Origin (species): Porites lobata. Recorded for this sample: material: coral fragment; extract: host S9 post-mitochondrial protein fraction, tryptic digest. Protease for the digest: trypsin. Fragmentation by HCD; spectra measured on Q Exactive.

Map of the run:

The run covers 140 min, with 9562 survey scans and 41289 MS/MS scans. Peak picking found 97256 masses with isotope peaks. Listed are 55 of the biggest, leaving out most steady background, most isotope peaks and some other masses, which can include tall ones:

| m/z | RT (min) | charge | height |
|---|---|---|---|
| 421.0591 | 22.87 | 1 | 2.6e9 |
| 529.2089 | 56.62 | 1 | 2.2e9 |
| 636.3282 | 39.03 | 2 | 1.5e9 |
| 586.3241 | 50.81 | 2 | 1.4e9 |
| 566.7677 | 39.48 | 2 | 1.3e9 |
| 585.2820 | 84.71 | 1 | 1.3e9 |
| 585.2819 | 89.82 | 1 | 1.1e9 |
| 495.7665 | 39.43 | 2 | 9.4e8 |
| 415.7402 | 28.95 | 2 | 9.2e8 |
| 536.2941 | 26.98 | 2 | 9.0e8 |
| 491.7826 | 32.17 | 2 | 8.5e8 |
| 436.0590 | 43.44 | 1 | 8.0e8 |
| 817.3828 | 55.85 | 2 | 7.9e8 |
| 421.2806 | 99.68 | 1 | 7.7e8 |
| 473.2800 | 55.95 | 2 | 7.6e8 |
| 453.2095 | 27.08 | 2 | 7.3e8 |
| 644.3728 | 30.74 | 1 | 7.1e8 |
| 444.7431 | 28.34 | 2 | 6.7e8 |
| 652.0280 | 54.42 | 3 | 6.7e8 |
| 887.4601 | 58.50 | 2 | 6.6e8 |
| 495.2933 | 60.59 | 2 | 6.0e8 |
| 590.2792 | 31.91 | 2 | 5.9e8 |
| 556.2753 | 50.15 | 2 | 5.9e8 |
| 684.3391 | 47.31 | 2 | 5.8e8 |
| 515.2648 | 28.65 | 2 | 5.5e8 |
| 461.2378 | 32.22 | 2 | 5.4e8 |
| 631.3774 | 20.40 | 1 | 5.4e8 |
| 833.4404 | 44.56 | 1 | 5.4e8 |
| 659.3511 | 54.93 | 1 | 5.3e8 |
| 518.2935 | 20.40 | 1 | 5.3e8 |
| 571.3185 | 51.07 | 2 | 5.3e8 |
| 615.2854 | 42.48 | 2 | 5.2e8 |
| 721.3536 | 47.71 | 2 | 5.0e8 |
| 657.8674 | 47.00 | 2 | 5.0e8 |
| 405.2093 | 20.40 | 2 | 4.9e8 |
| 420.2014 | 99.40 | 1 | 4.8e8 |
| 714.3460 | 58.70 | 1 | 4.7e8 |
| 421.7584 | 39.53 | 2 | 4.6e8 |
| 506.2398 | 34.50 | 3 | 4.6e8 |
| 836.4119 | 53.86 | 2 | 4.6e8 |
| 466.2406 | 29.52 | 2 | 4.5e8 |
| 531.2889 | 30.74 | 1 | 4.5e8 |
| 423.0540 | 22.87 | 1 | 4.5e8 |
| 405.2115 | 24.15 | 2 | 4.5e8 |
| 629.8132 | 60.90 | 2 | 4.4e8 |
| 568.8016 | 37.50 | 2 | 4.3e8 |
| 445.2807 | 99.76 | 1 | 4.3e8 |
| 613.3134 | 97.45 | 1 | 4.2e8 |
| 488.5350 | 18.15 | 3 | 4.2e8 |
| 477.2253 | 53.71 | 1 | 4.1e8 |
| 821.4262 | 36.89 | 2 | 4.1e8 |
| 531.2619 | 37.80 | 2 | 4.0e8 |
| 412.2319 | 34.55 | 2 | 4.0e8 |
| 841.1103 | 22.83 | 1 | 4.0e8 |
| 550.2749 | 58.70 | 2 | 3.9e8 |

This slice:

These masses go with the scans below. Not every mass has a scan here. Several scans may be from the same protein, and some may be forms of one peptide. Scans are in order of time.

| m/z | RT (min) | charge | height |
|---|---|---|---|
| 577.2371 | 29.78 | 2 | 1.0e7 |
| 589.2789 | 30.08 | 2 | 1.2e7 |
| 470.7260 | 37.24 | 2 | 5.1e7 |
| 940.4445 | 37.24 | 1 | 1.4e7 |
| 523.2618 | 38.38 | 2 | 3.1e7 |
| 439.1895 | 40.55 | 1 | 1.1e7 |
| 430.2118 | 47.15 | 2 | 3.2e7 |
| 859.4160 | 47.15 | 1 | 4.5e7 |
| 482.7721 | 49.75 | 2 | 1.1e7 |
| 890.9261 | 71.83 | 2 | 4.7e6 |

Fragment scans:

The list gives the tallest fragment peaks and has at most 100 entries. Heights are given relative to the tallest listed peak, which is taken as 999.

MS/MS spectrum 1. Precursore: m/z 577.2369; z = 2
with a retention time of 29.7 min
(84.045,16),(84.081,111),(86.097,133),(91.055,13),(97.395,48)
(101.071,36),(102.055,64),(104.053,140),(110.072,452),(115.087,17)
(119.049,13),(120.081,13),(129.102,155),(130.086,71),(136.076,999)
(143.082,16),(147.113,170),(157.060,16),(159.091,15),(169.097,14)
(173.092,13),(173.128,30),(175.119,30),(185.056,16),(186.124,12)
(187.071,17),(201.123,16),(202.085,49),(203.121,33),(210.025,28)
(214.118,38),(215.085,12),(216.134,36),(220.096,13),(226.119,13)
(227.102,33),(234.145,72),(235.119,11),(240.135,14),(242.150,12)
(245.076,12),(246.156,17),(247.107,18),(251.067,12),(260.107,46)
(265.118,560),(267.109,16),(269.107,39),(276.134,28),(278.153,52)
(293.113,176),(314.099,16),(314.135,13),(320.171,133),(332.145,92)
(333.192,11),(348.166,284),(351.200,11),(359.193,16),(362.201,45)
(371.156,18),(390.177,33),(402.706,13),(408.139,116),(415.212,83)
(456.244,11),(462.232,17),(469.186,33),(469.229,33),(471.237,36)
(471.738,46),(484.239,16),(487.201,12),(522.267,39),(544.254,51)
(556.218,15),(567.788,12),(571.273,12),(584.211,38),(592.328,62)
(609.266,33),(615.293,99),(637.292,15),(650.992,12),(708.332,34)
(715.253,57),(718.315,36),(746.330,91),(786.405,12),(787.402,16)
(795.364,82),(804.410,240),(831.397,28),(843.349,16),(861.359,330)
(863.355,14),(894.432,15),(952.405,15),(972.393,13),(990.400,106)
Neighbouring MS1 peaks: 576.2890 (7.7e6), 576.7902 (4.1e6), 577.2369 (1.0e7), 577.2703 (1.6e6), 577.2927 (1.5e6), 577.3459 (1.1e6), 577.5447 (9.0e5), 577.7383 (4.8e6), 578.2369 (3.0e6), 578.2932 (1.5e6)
Best hit: YEDMAEHMK
ID confidence: confident, 99%
Could also be: none
Matched peaks: 84.045 -> immonium E-H2O, 84.081 -> immonium K-NH3, 102.055 -> immonium E, 104.053 -> immonium M, 110.072 -> immonium H, 129.102 -> y1-H2O, 130.086 -> y1-NH3, 136.076 -> immonium Y, 147.113 -> y1, 245.076 -> int. ED, 265.118 -> a2, 267.109 -> int. EH, 269.107 -> int. HM, 278.153 -> y2, 293.113 -> b2, 408.139 -> b3, 415.212 -> y3, 469.186 -> int. MAEH, 544.254 -> y4, 615.293 -> y5, 746.330 -> y6, 843.349 -> y7-H2O, 861.359 -> y7, 972.393 -> y8-H2O, 990.400 -> y8

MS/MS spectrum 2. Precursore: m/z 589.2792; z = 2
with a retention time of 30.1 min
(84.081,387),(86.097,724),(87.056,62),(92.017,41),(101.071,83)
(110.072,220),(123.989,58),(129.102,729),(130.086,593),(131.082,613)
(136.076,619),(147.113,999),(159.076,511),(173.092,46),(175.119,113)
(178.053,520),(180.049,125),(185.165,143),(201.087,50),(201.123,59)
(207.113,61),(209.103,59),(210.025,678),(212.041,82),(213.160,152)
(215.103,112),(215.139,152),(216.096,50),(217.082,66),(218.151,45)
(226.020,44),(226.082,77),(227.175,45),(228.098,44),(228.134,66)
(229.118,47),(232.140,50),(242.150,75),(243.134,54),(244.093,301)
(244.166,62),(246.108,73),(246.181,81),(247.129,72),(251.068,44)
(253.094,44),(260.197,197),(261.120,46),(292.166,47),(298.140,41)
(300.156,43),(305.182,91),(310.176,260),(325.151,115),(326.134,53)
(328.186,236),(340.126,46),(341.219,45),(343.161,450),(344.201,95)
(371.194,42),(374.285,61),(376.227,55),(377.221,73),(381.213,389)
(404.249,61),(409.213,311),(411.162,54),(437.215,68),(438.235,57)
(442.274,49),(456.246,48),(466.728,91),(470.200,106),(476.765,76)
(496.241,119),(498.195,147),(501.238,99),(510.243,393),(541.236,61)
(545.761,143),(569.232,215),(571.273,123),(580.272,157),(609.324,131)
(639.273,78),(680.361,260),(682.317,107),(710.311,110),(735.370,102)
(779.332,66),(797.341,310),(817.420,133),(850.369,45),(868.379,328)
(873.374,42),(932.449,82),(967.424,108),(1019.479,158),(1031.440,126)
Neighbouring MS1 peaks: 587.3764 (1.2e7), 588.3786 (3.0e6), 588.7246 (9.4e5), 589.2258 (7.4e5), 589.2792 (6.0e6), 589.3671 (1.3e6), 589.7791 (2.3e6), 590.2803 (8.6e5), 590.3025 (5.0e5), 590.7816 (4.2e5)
Best hit: SASDHALDAYK
ID confidence: confident, 99%
Could also be: none
Matched peaks: 84.081 -> immonium K-NH3, 86.097 -> immonium L/I, 110.072 -> immonium H, 129.102 -> y1-H2O, 130.086 -> y1-NH3, 131.082 -> a2, 136.076 -> immonium Y, 147.113 -> y1, 159.076 -> b2, 201.123 -> int. LD-CO, 209.103 -> int. HA, 228.098 -> b3-H2O, 229.118 -> int. LD, 246.108 -> b3, 253.094 -> int. DH, 292.166 -> y2-H2O, 300.156 -> int. ALD, 310.176 -> y2, 340.126 -> int. SDH, 371.194 -> int. ALDA, 381.213 -> y3, 409.213 -> y7++, 411.162 -> int. ASDH, 437.215 -> int. DHAL, 466.728 -> y8++, 470.200 -> a5, 496.241 -> y4, 498.195 -> b5, 501.238 -> y9-H2O++, 510.243 -> y9++, 541.236 -> a6, 545.761 -> y10++, 569.232 -> b6, 580.272 -> precursor-H2O++, 609.324 -> y5, 680.361 -> y6, 682.317 -> b7, 779.332 -> b8-H2O, 797.341 -> b8, 817.420 -> y7, 850.369 -> b9-H2O, 868.379 -> b9, 932.449 -> y8, 1019.479 -> y9, 1031.440 -> b10

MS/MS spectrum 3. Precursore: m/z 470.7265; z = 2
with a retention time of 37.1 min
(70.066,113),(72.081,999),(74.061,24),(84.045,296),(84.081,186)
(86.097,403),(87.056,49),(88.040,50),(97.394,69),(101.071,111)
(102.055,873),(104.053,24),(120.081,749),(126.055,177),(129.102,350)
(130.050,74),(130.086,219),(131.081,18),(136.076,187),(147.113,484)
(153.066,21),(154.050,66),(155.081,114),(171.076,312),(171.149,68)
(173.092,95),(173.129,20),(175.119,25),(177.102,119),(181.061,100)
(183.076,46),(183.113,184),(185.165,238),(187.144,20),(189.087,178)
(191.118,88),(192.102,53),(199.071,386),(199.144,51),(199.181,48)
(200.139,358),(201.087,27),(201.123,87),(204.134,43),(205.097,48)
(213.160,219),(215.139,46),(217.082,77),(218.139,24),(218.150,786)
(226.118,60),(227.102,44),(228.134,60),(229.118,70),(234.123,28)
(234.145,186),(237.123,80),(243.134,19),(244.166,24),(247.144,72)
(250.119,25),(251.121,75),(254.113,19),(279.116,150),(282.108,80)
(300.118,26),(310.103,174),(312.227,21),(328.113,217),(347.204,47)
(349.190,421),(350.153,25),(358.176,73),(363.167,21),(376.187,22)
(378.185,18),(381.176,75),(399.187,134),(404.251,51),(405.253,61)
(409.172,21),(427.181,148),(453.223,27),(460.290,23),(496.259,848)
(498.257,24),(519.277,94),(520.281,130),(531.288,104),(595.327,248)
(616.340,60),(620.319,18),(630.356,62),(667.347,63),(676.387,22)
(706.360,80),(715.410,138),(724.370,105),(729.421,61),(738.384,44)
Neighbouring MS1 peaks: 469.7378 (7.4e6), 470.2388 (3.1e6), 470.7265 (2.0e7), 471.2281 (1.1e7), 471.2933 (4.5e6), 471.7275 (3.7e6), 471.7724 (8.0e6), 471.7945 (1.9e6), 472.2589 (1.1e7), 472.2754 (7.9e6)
Best hit: ESEVFMAK
ID confidence: confident, 99%
Could also be: none
Matched peaks: 72.081 -> immonium V, 84.045 -> immonium E-H2O, 84.081 -> immonium K-NH3, 102.055 -> a1, 104.053 -> immonium M, 120.081 -> immonium F, 129.102 -> y1-H2O, 130.086 -> y1-NH3, 147.113 -> y1, 189.087 -> a2, 199.071 -> b2-H2O, 200.139 -> y2-H2O, 201.123 -> y2-NH3, 217.082 -> b2, 218.150 -> y2, 229.118 -> int. EV, 247.144 -> int. VF, 251.121 -> int. FM-CO, 279.116 -> int. FM, 328.113 -> b3-H2O, 349.190 -> y3, 350.153 -> int. FMA, 358.176 -> int. EVF-H2O, 376.187 -> int. EVF, 378.185 -> int. VFM, 427.181 -> b4-H2O, 496.259 -> y4, 595.327 -> y5, 706.360 -> y6-H2O, 724.370 -> y6

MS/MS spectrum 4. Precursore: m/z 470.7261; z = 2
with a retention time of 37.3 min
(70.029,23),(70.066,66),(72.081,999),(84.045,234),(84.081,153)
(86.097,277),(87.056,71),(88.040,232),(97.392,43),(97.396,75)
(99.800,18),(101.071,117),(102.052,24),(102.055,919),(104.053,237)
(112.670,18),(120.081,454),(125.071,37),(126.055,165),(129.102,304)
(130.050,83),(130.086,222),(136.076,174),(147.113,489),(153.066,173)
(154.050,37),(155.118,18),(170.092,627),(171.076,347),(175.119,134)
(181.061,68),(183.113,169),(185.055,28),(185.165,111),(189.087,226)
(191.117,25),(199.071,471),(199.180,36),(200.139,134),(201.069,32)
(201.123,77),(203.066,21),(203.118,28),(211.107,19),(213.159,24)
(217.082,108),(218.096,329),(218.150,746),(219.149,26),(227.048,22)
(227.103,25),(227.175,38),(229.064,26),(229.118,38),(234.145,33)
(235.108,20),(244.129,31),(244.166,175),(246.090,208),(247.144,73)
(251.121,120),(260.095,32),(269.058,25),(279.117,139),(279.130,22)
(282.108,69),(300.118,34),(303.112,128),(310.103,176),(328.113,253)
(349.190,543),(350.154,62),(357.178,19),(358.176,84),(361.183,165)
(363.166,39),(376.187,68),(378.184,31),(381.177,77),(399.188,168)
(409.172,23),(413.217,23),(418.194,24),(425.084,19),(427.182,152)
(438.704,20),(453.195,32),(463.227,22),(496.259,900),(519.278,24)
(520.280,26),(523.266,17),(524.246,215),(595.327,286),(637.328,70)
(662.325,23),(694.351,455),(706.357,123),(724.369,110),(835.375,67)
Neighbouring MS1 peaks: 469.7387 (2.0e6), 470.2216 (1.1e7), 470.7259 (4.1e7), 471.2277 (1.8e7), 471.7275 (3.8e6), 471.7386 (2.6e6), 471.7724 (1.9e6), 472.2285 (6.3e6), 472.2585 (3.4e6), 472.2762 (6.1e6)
The same precursor as scan 3 and at about the same time. The peaks in common include scan 3's b2, y1, y2, y3, y4, y5 and y6.
Best hit: ESEVFMAK
ID confidence: confident, 99%
Could also be: none
Matched peaks: 72.081 -> immonium V, 84.045 -> immonium E-H2O, 84.081 -> immonium K-NH3, 102.055 -> a1, 104.053 -> immonium M, 120.081 -> immonium F, 129.102 -> y1-H2O, 130.086 -> y1-NH3, 147.113 -> y1, 189.087 -> a2, 199.071 -> b2-H2O, 200.139 -> y2-H2O, 201.123 -> y2-NH3, 211.107 -> int. EV-H2O, 217.082 -> b2, 218.150 -> y2, 219.149 -> int. VF-CO, 229.118 -> int. EV, 247.144 -> int. VF, 251.121 -> int. FM-CO, 279.117 -> int. FM, 328.113 -> b3-H2O, 349.190 -> y3, 350.154 -> int. FMA, 358.176 -> int. EVF-H2O, 376.187 -> int. EVF, 378.184 -> int. VFM, 427.182 -> b4-H2O, 496.259 -> y4, 595.327 -> y5, 706.357 -> y6-H2O, 724.369 -> y6
Likely co-fragmented peptide: NMGLYGER (2+), giving 175.119 -> y1, 246.090 -> b2, 303.112 -> b3, 361.183 -> y3, 524.246 -> y4, 637.328 -> y5, 694.351 -> y6

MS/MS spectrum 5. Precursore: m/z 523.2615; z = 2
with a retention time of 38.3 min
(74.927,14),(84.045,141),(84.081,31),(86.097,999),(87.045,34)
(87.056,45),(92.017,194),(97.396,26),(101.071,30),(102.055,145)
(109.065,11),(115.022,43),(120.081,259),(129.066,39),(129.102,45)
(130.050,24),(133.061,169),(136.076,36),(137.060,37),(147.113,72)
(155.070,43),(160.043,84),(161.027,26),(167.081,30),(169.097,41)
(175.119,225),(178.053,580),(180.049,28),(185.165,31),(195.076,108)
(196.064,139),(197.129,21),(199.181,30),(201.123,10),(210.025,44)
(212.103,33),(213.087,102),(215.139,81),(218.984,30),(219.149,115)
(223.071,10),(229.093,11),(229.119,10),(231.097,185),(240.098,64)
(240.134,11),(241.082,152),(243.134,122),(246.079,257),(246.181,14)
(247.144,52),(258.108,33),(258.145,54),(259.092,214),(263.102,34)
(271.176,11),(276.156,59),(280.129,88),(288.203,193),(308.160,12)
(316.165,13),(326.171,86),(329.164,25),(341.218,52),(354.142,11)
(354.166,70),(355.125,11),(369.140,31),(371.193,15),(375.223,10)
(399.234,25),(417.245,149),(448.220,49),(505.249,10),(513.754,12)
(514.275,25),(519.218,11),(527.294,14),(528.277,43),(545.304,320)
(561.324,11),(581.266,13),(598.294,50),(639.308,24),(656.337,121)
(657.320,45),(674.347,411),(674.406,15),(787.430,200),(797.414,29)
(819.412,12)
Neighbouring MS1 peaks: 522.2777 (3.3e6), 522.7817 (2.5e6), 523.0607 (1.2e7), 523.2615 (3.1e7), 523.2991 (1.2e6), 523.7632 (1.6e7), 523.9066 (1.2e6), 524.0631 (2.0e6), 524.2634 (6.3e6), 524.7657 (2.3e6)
Best hit: EEIEQELR
ID confidence: confident, 99%
Could also be: none
Matched peaks: 84.045 -> immonium E-H2O, 86.097 -> immonium L/I, 101.071 -> immonium Q, 102.055 -> a1, 175.119 -> y1, 215.139 -> int. EI-CO, 231.097 -> a2, 240.098 -> int. EQ-H2O, 241.082 -> b2-H2O, 243.134 -> int. EI, 258.108 -> int. EQ, 259.092 -> b2, 271.176 -> y2-NH3, 288.203 -> y2, 329.164 -> y5-NH3++, 354.166 -> b3-H2O, 371.193 -> int. IEQ, 399.234 -> y3-H2O, 417.245 -> y3, 527.294 -> y4-H2O, 528.277 -> y4-NH3, 545.304 -> y4, 656.337 -> y5-H2O, 657.320 -> y5-NH3, 674.347 -> y5, 787.430 -> y6

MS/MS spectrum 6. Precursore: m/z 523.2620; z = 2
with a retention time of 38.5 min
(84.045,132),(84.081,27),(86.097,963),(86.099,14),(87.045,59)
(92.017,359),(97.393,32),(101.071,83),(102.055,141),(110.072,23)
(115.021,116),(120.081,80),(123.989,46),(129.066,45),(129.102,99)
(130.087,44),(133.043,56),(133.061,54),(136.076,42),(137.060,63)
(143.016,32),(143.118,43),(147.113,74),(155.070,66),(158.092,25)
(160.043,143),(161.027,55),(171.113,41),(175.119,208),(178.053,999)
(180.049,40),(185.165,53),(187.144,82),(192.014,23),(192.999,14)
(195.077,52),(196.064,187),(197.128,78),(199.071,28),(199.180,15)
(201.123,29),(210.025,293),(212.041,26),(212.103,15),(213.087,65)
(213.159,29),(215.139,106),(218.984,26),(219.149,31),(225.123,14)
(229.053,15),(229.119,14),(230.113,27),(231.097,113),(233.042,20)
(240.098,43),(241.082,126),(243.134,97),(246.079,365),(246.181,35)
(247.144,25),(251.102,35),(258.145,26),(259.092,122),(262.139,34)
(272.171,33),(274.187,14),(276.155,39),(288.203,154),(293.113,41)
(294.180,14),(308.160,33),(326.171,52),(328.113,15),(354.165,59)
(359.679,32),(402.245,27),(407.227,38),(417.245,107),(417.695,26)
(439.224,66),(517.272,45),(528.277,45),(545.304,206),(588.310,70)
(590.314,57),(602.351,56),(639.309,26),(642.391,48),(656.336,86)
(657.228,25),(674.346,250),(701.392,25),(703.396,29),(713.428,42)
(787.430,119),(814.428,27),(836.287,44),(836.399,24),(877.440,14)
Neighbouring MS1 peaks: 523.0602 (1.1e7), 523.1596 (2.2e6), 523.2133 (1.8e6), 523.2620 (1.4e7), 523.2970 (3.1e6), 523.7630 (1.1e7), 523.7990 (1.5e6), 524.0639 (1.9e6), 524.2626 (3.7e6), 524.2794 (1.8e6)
Same precursor as scan 5 and at about the same time. Recurring here: scan 5's b2, y1, y2, y3, y4, y5 and y6.
Best hit: EEIEQELR
ID confidence: confident, 99%
Could also be: none
Matched peaks: 84.045 -> immonium E-H2O, 86.097 -> immonium L/I, 101.071 -> immonium Q, 102.055 -> a1, 158.092 -> y1-NH3, 175.119 -> y1, 231.097 -> a2, 241.082 -> b2-H2O, 259.092 -> b2, 288.203 -> y2, 354.165 -> b3-H2O, 417.245 -> y3, 528.277 -> y4-NH3, 545.304 -> y4, 656.336 -> y5-H2O, 674.346 -> y5, 787.430 -> y6

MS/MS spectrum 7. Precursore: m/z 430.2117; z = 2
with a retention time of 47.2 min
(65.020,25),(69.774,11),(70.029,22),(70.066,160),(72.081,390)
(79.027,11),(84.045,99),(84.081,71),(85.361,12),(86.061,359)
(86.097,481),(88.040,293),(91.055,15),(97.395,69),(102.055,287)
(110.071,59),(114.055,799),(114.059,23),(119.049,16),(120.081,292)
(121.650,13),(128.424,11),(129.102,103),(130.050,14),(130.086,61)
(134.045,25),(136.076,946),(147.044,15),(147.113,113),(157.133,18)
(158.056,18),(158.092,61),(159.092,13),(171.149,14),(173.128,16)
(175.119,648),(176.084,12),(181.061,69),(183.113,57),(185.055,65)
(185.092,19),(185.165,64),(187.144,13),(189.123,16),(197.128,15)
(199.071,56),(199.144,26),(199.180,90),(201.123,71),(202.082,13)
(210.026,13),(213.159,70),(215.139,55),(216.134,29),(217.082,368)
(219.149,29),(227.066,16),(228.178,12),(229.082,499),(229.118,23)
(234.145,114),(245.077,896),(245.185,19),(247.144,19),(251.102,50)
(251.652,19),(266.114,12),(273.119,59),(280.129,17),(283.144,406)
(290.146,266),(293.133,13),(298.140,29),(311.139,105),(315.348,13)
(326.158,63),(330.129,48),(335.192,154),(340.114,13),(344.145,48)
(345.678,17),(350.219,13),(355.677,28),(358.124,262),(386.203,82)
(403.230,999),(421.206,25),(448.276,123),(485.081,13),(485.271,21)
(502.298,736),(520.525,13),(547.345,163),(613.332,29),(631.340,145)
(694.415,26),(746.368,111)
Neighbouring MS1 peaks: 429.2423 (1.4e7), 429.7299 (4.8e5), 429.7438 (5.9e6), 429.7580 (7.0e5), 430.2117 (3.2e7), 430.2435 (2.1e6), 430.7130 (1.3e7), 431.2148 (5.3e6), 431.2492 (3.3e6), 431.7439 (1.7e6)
Best hit: [+42.0106]-ADEVLDR
ID confidence: fairly confident, 95%
Could also be: none
Matched peaks: 72.081 -> immonium V, 84.045 -> immonium E-H2O, 86.061 -> a1, 86.097 -> immonium L/I, 88.040 -> immonium D, 102.055 -> immonium E, 114.055 -> b1, 158.092 -> y1-NH3, 175.119 -> y1, 185.165 -> int. VL-CO, 201.123 -> int. EV-CO, 213.159 -> int. VL, 217.082 -> int. DE-CO, 227.066 -> int. DE-H2O, 229.082 -> b2, 229.118 -> int. EV, 245.077 -> int. DE, 251.652 -> y4++, 273.119 -> y2-NH3, 290.146 -> y2, 330.129 -> a3, 340.114 -> b3-H2O, 344.145 -> int. DEV, 358.124 -> b3, 386.203 -> y3-NH3, 403.230 -> y3, 421.206 -> precursor-H2O++, 485.271 -> y4-NH3, 502.298 -> y4, 613.332 -> y5-H2O, 631.340 -> y5, 746.368 -> y6
Likely co-fragmented peptide: YFVLTSK (2+), giving 147.113 -> y1, 234.145 -> y2, 311.139 -> b2, 335.192 -> y3, 448.276 -> y4, 547.345 -> y5, 694.415 -> y6

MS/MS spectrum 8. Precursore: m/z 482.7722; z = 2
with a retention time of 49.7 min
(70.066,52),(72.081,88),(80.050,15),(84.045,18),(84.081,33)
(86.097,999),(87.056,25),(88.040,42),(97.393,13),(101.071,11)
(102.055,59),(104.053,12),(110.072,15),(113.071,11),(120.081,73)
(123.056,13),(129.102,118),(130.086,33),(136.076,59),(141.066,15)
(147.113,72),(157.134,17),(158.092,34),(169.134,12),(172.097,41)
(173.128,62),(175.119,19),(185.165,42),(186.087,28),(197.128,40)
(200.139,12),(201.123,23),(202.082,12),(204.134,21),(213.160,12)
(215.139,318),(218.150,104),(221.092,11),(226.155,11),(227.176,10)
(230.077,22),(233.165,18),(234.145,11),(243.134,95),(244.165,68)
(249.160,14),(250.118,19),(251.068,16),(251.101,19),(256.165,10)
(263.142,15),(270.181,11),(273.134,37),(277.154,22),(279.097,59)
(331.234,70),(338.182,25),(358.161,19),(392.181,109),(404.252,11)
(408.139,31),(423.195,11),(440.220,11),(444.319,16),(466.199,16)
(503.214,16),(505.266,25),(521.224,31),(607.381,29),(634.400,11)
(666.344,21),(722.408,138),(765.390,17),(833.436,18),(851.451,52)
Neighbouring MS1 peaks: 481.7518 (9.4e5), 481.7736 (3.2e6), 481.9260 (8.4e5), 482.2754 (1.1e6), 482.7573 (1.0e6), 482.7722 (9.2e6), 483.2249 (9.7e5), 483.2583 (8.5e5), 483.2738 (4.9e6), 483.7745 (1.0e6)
Best hit: LEDYLIAK
ID confidence: confident, 99%
Could also be: none
Matched peaks: 84.045 -> immonium E-H2O, 84.081 -> immonium K-NH3, 86.097 -> immonium L/I, 88.040 -> immonium D, 102.055 -> immonium E, 129.102 -> y1-H2O, 130.086 -> y1-NH3, 136.076 -> immonium Y, 147.113 -> y1, 200.139 -> y2-H2O, 201.123 -> y2-NH3, 215.139 -> a2, 218.150 -> y2, 227.176 -> int. LI, 243.134 -> b2, 249.160 -> int. YL-CO, 251.101 -> int. DY-CO, 277.154 -> int. YL, 279.097 -> int. DY, 331.234 -> y3, 358.161 -> b3, 392.181 -> int. DYL, 408.139 -> int. EDY, 444.319 -> y4, 503.214 -> b4-H2O, 505.266 -> int. DYLI, 521.224 -> b4, 607.381 -> y5, 722.408 -> y6, 833.436 -> y7-H2O, 851.451 -> y7

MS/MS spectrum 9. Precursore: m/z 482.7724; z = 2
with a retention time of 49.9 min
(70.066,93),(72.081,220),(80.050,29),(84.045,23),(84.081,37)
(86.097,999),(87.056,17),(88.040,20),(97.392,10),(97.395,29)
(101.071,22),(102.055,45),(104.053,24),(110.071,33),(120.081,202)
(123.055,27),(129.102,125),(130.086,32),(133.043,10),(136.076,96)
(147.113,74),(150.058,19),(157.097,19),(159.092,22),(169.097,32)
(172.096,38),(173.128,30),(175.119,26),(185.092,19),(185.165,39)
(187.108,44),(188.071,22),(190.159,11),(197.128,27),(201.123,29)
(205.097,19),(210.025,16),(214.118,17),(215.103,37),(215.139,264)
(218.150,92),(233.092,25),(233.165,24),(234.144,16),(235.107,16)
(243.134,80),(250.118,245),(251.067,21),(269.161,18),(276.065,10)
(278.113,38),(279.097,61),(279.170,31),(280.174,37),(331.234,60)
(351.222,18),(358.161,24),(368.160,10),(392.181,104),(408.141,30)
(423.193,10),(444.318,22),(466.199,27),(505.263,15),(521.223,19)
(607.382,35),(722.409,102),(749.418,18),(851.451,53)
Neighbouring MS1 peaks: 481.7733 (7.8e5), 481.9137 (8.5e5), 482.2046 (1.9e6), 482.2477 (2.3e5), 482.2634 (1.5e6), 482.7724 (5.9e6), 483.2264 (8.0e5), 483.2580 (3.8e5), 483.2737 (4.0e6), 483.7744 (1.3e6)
Same precursor as scan 8 and at about the same time. The peaks in common include that scan's b4, y1, y2, y3, y4, y5, y6 and y7.
Best hit: LEDYLIAK
ID confidence: confident, 99%
Could also be: none
Matched peaks: 84.045 -> immonium E-H2O, 84.081 -> immonium K-NH3, 86.097 -> immonium L/I, 88.040 -> immonium D, 102.055 -> immonium E, 129.102 -> y1-H2O, 130.086 -> y1-NH3, 136.076 -> immonium Y, 147.113 -> y1, 201.123 -> y2-NH3, 215.139 -> a2, 218.150 -> y2, 243.134 -> b2, 279.097 -> int. DY, 331.234 -> y3, 358.161 -> b3, 392.181 -> int. DYL, 408.141 -> int. EDY, 444.318 -> y4, 505.263 -> int. DYLI, 521.223 -> b4, 607.382 -> y5, 722.409 -> y6, 851.451 -> y7

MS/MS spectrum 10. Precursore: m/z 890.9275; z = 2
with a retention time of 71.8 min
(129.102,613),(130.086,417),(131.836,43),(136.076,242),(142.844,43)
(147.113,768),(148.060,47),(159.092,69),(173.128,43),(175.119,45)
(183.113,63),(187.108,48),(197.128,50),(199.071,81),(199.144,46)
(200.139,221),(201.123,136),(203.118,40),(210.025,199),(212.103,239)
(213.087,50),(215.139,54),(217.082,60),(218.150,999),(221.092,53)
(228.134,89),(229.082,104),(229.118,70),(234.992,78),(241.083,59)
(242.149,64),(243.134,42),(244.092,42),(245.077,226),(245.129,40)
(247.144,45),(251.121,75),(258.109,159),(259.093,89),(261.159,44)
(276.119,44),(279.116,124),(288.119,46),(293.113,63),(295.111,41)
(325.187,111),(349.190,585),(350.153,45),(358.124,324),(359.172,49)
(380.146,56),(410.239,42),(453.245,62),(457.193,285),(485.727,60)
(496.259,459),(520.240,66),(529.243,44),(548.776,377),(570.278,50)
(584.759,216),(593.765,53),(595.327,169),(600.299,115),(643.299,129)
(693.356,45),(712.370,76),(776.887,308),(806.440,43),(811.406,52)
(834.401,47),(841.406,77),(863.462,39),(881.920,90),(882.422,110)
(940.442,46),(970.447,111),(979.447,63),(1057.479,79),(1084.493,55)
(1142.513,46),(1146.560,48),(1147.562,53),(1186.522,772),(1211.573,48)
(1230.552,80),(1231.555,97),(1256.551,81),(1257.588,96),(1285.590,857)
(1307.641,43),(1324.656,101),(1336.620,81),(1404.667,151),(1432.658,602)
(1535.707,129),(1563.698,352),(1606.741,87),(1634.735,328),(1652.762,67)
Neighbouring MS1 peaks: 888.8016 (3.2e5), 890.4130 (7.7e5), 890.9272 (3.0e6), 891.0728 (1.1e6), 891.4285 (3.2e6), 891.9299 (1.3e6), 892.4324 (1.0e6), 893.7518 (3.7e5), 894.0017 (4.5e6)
Compared with scan 7, the neutral mass is about 921.43 Da heavier. Shared peaks include that scan's b2 and b3. Moved by the same mass, divided by the ion's charge: that scan's y2 to 1211.573 (y10 here), y3 to 1324.656 (y11 here), y4++ to 712.370 (y12++ here).
Best hit: [+42.0106]-ADEVLDRESEVFMAK
ID confidence: confident, 99%
Could also be: none
Matched peaks: 129.102 -> y1-H2O, 130.086 -> y1-NH3, 147.113 -> y1, 199.071 -> int. ES-H2O, 200.139 -> y2-H2O, 201.123 -> y2-NH3, 217.082 -> int. ES, 218.150 -> y2, 229.082 -> b2, 229.118 -> int. EV, 245.077 -> int. DE, 247.144 -> int. VF, 251.121 -> int. FM-CO, 279.116 -> int. FM, 349.190 -> y3, 350.153 -> int. FMA, 358.124 -> b3, 457.193 -> b4, 485.727 -> b8++, 496.259 -> y4, 520.240 -> b9-H2O++, 529.243 -> b9++, 548.776 -> y9++, 570.278 -> b5, 584.759 -> b10-H2O++, 593.765 -> b10++, 595.327 -> y5, 643.299 -> b11++, 712.370 -> y12++, 776.887 -> y13++, 811.406 -> y7, 834.401 -> y14++, 841.406 -> b7, 881.920 -> precursor-H2O++, 882.422 -> precursor-H2O++ iso1, 940.442 -> y8, 970.447 -> b8, 1057.479 -> b9, 1186.522 -> b10, 1211.573 -> y10, 1257.588 -> a11, 1285.590 -> b11, 1307.641 -> y11-NH3, 1324.656 -> y11, 1404.667 -> a12, 1432.658 -> b12, 1535.707 -> a13, 1563.698 -> b13, 1606.741 -> a14, 1634.735 -> b14

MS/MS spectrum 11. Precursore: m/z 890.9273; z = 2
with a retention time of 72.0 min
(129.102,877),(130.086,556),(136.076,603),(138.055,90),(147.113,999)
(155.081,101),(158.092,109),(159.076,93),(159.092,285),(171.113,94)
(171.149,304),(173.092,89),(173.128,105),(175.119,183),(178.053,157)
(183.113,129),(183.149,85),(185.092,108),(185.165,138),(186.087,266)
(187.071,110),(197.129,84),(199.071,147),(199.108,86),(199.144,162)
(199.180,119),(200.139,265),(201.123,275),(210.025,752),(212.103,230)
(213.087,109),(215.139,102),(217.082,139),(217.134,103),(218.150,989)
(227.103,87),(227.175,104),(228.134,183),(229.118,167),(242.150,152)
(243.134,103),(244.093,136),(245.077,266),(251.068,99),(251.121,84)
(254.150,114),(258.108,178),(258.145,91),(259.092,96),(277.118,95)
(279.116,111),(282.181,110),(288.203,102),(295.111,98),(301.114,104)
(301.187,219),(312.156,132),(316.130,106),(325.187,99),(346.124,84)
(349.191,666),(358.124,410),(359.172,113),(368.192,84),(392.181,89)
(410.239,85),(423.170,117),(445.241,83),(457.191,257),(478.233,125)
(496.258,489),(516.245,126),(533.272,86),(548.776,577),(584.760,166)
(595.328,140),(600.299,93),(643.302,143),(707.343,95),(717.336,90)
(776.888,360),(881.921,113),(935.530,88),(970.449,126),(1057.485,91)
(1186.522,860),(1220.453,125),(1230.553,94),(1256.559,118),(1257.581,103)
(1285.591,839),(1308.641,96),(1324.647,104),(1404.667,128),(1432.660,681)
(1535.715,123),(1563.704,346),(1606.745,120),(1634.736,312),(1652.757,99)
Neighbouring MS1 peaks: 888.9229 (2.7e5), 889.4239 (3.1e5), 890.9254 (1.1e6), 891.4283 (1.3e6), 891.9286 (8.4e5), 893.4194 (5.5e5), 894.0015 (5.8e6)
Same precursor as scan 10 and at about the same time. Shared peaks include scan 10's y1, y2, y3, y4, y5, y9++, y11 and y13++.
Best hit: [+42.0106]-ADEVLDRESEVFMAK
ID confidence: confident, 99%
Could also be: none
Matched peaks: 129.102 -> y1-H2O, 130.086 -> y1-NH3, 147.113 -> y1, 199.071 -> int. ES-H2O, 200.139 -> y2-H2O, 201.123 -> y2-NH3, 217.082 -> int. ES, 218.150 -> y2, 229.118 -> int. EV, 245.077 -> int. DE, 251.121 -> int. FM-CO, 279.116 -> int. FM, 346.124 -> int. ESE, 349.191 -> y3, 358.124 -> b3, 457.191 -> b4, 496.258 -> y4, 548.776 -> y9++, 584.760 -> b10-H2O++, 595.328 -> y5, 643.302 -> b11++, 707.343 -> y6-NH3, 776.888 -> y13++, 881.921 -> precursor-H2O++, 970.449 -> b8, 1057.485 -> b9, 1186.522 -> b10, 1285.591 -> b11, 1324.647 -> y11, 1404.667 -> a12, 1432.660 -> b12, 1535.715 -> a13, 1563.704 -> b13, 1606.745 -> a14, 1634.736 -> b14

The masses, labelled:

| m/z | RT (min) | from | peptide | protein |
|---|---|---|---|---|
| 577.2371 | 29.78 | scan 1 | YEDMAEHMK | 14-3-3 domain-containing protein (A0ABN8PS27) |
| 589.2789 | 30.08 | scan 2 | SASDHALDAYK | 14-3-3 domain-containing protein (A0ABN8PS27) |
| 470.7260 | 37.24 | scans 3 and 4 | ESEVFMAK | 14-3-3 domain-containing protein (A0ABN8PS27) |
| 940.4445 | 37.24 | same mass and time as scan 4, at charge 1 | ESEVFMAK | 14-3-3 domain-containing protein (A0ABN8PS27) |
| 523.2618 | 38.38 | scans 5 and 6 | EEIEQELR | 14-3-3 domain-containing protein (A0ABN8PS27) |
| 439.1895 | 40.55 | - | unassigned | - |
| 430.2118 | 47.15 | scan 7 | [+42.0106]-ADEVLDR | 14-3-3 domain-containing protein (A0ABN8PS27) |
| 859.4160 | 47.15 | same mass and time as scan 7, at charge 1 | [+42.0106]-ADEVLDR | 14-3-3 domain-containing protein (A0ABN8PS27) |
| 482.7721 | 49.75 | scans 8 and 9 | LEDYLIAK | 14-3-3 domain-containing protein (A0ABN8PS27) |
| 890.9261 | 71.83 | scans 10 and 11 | [+42.0106]-ADEVLDRESEVFMAK | 14-3-3 domain-containing protein (A0ABN8PS27) |

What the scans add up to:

- Scans 1, 2, 3, 4, 5, 6, 7, 8, 9, 10 and 11: 7 peptides of 14-3-3 domain-containing protein (PLOB_00047454, A0ABN8PS27). These scans cover residues 2-16, 24-32, 83-90, 100-107 and 156-166 of its 252 residues.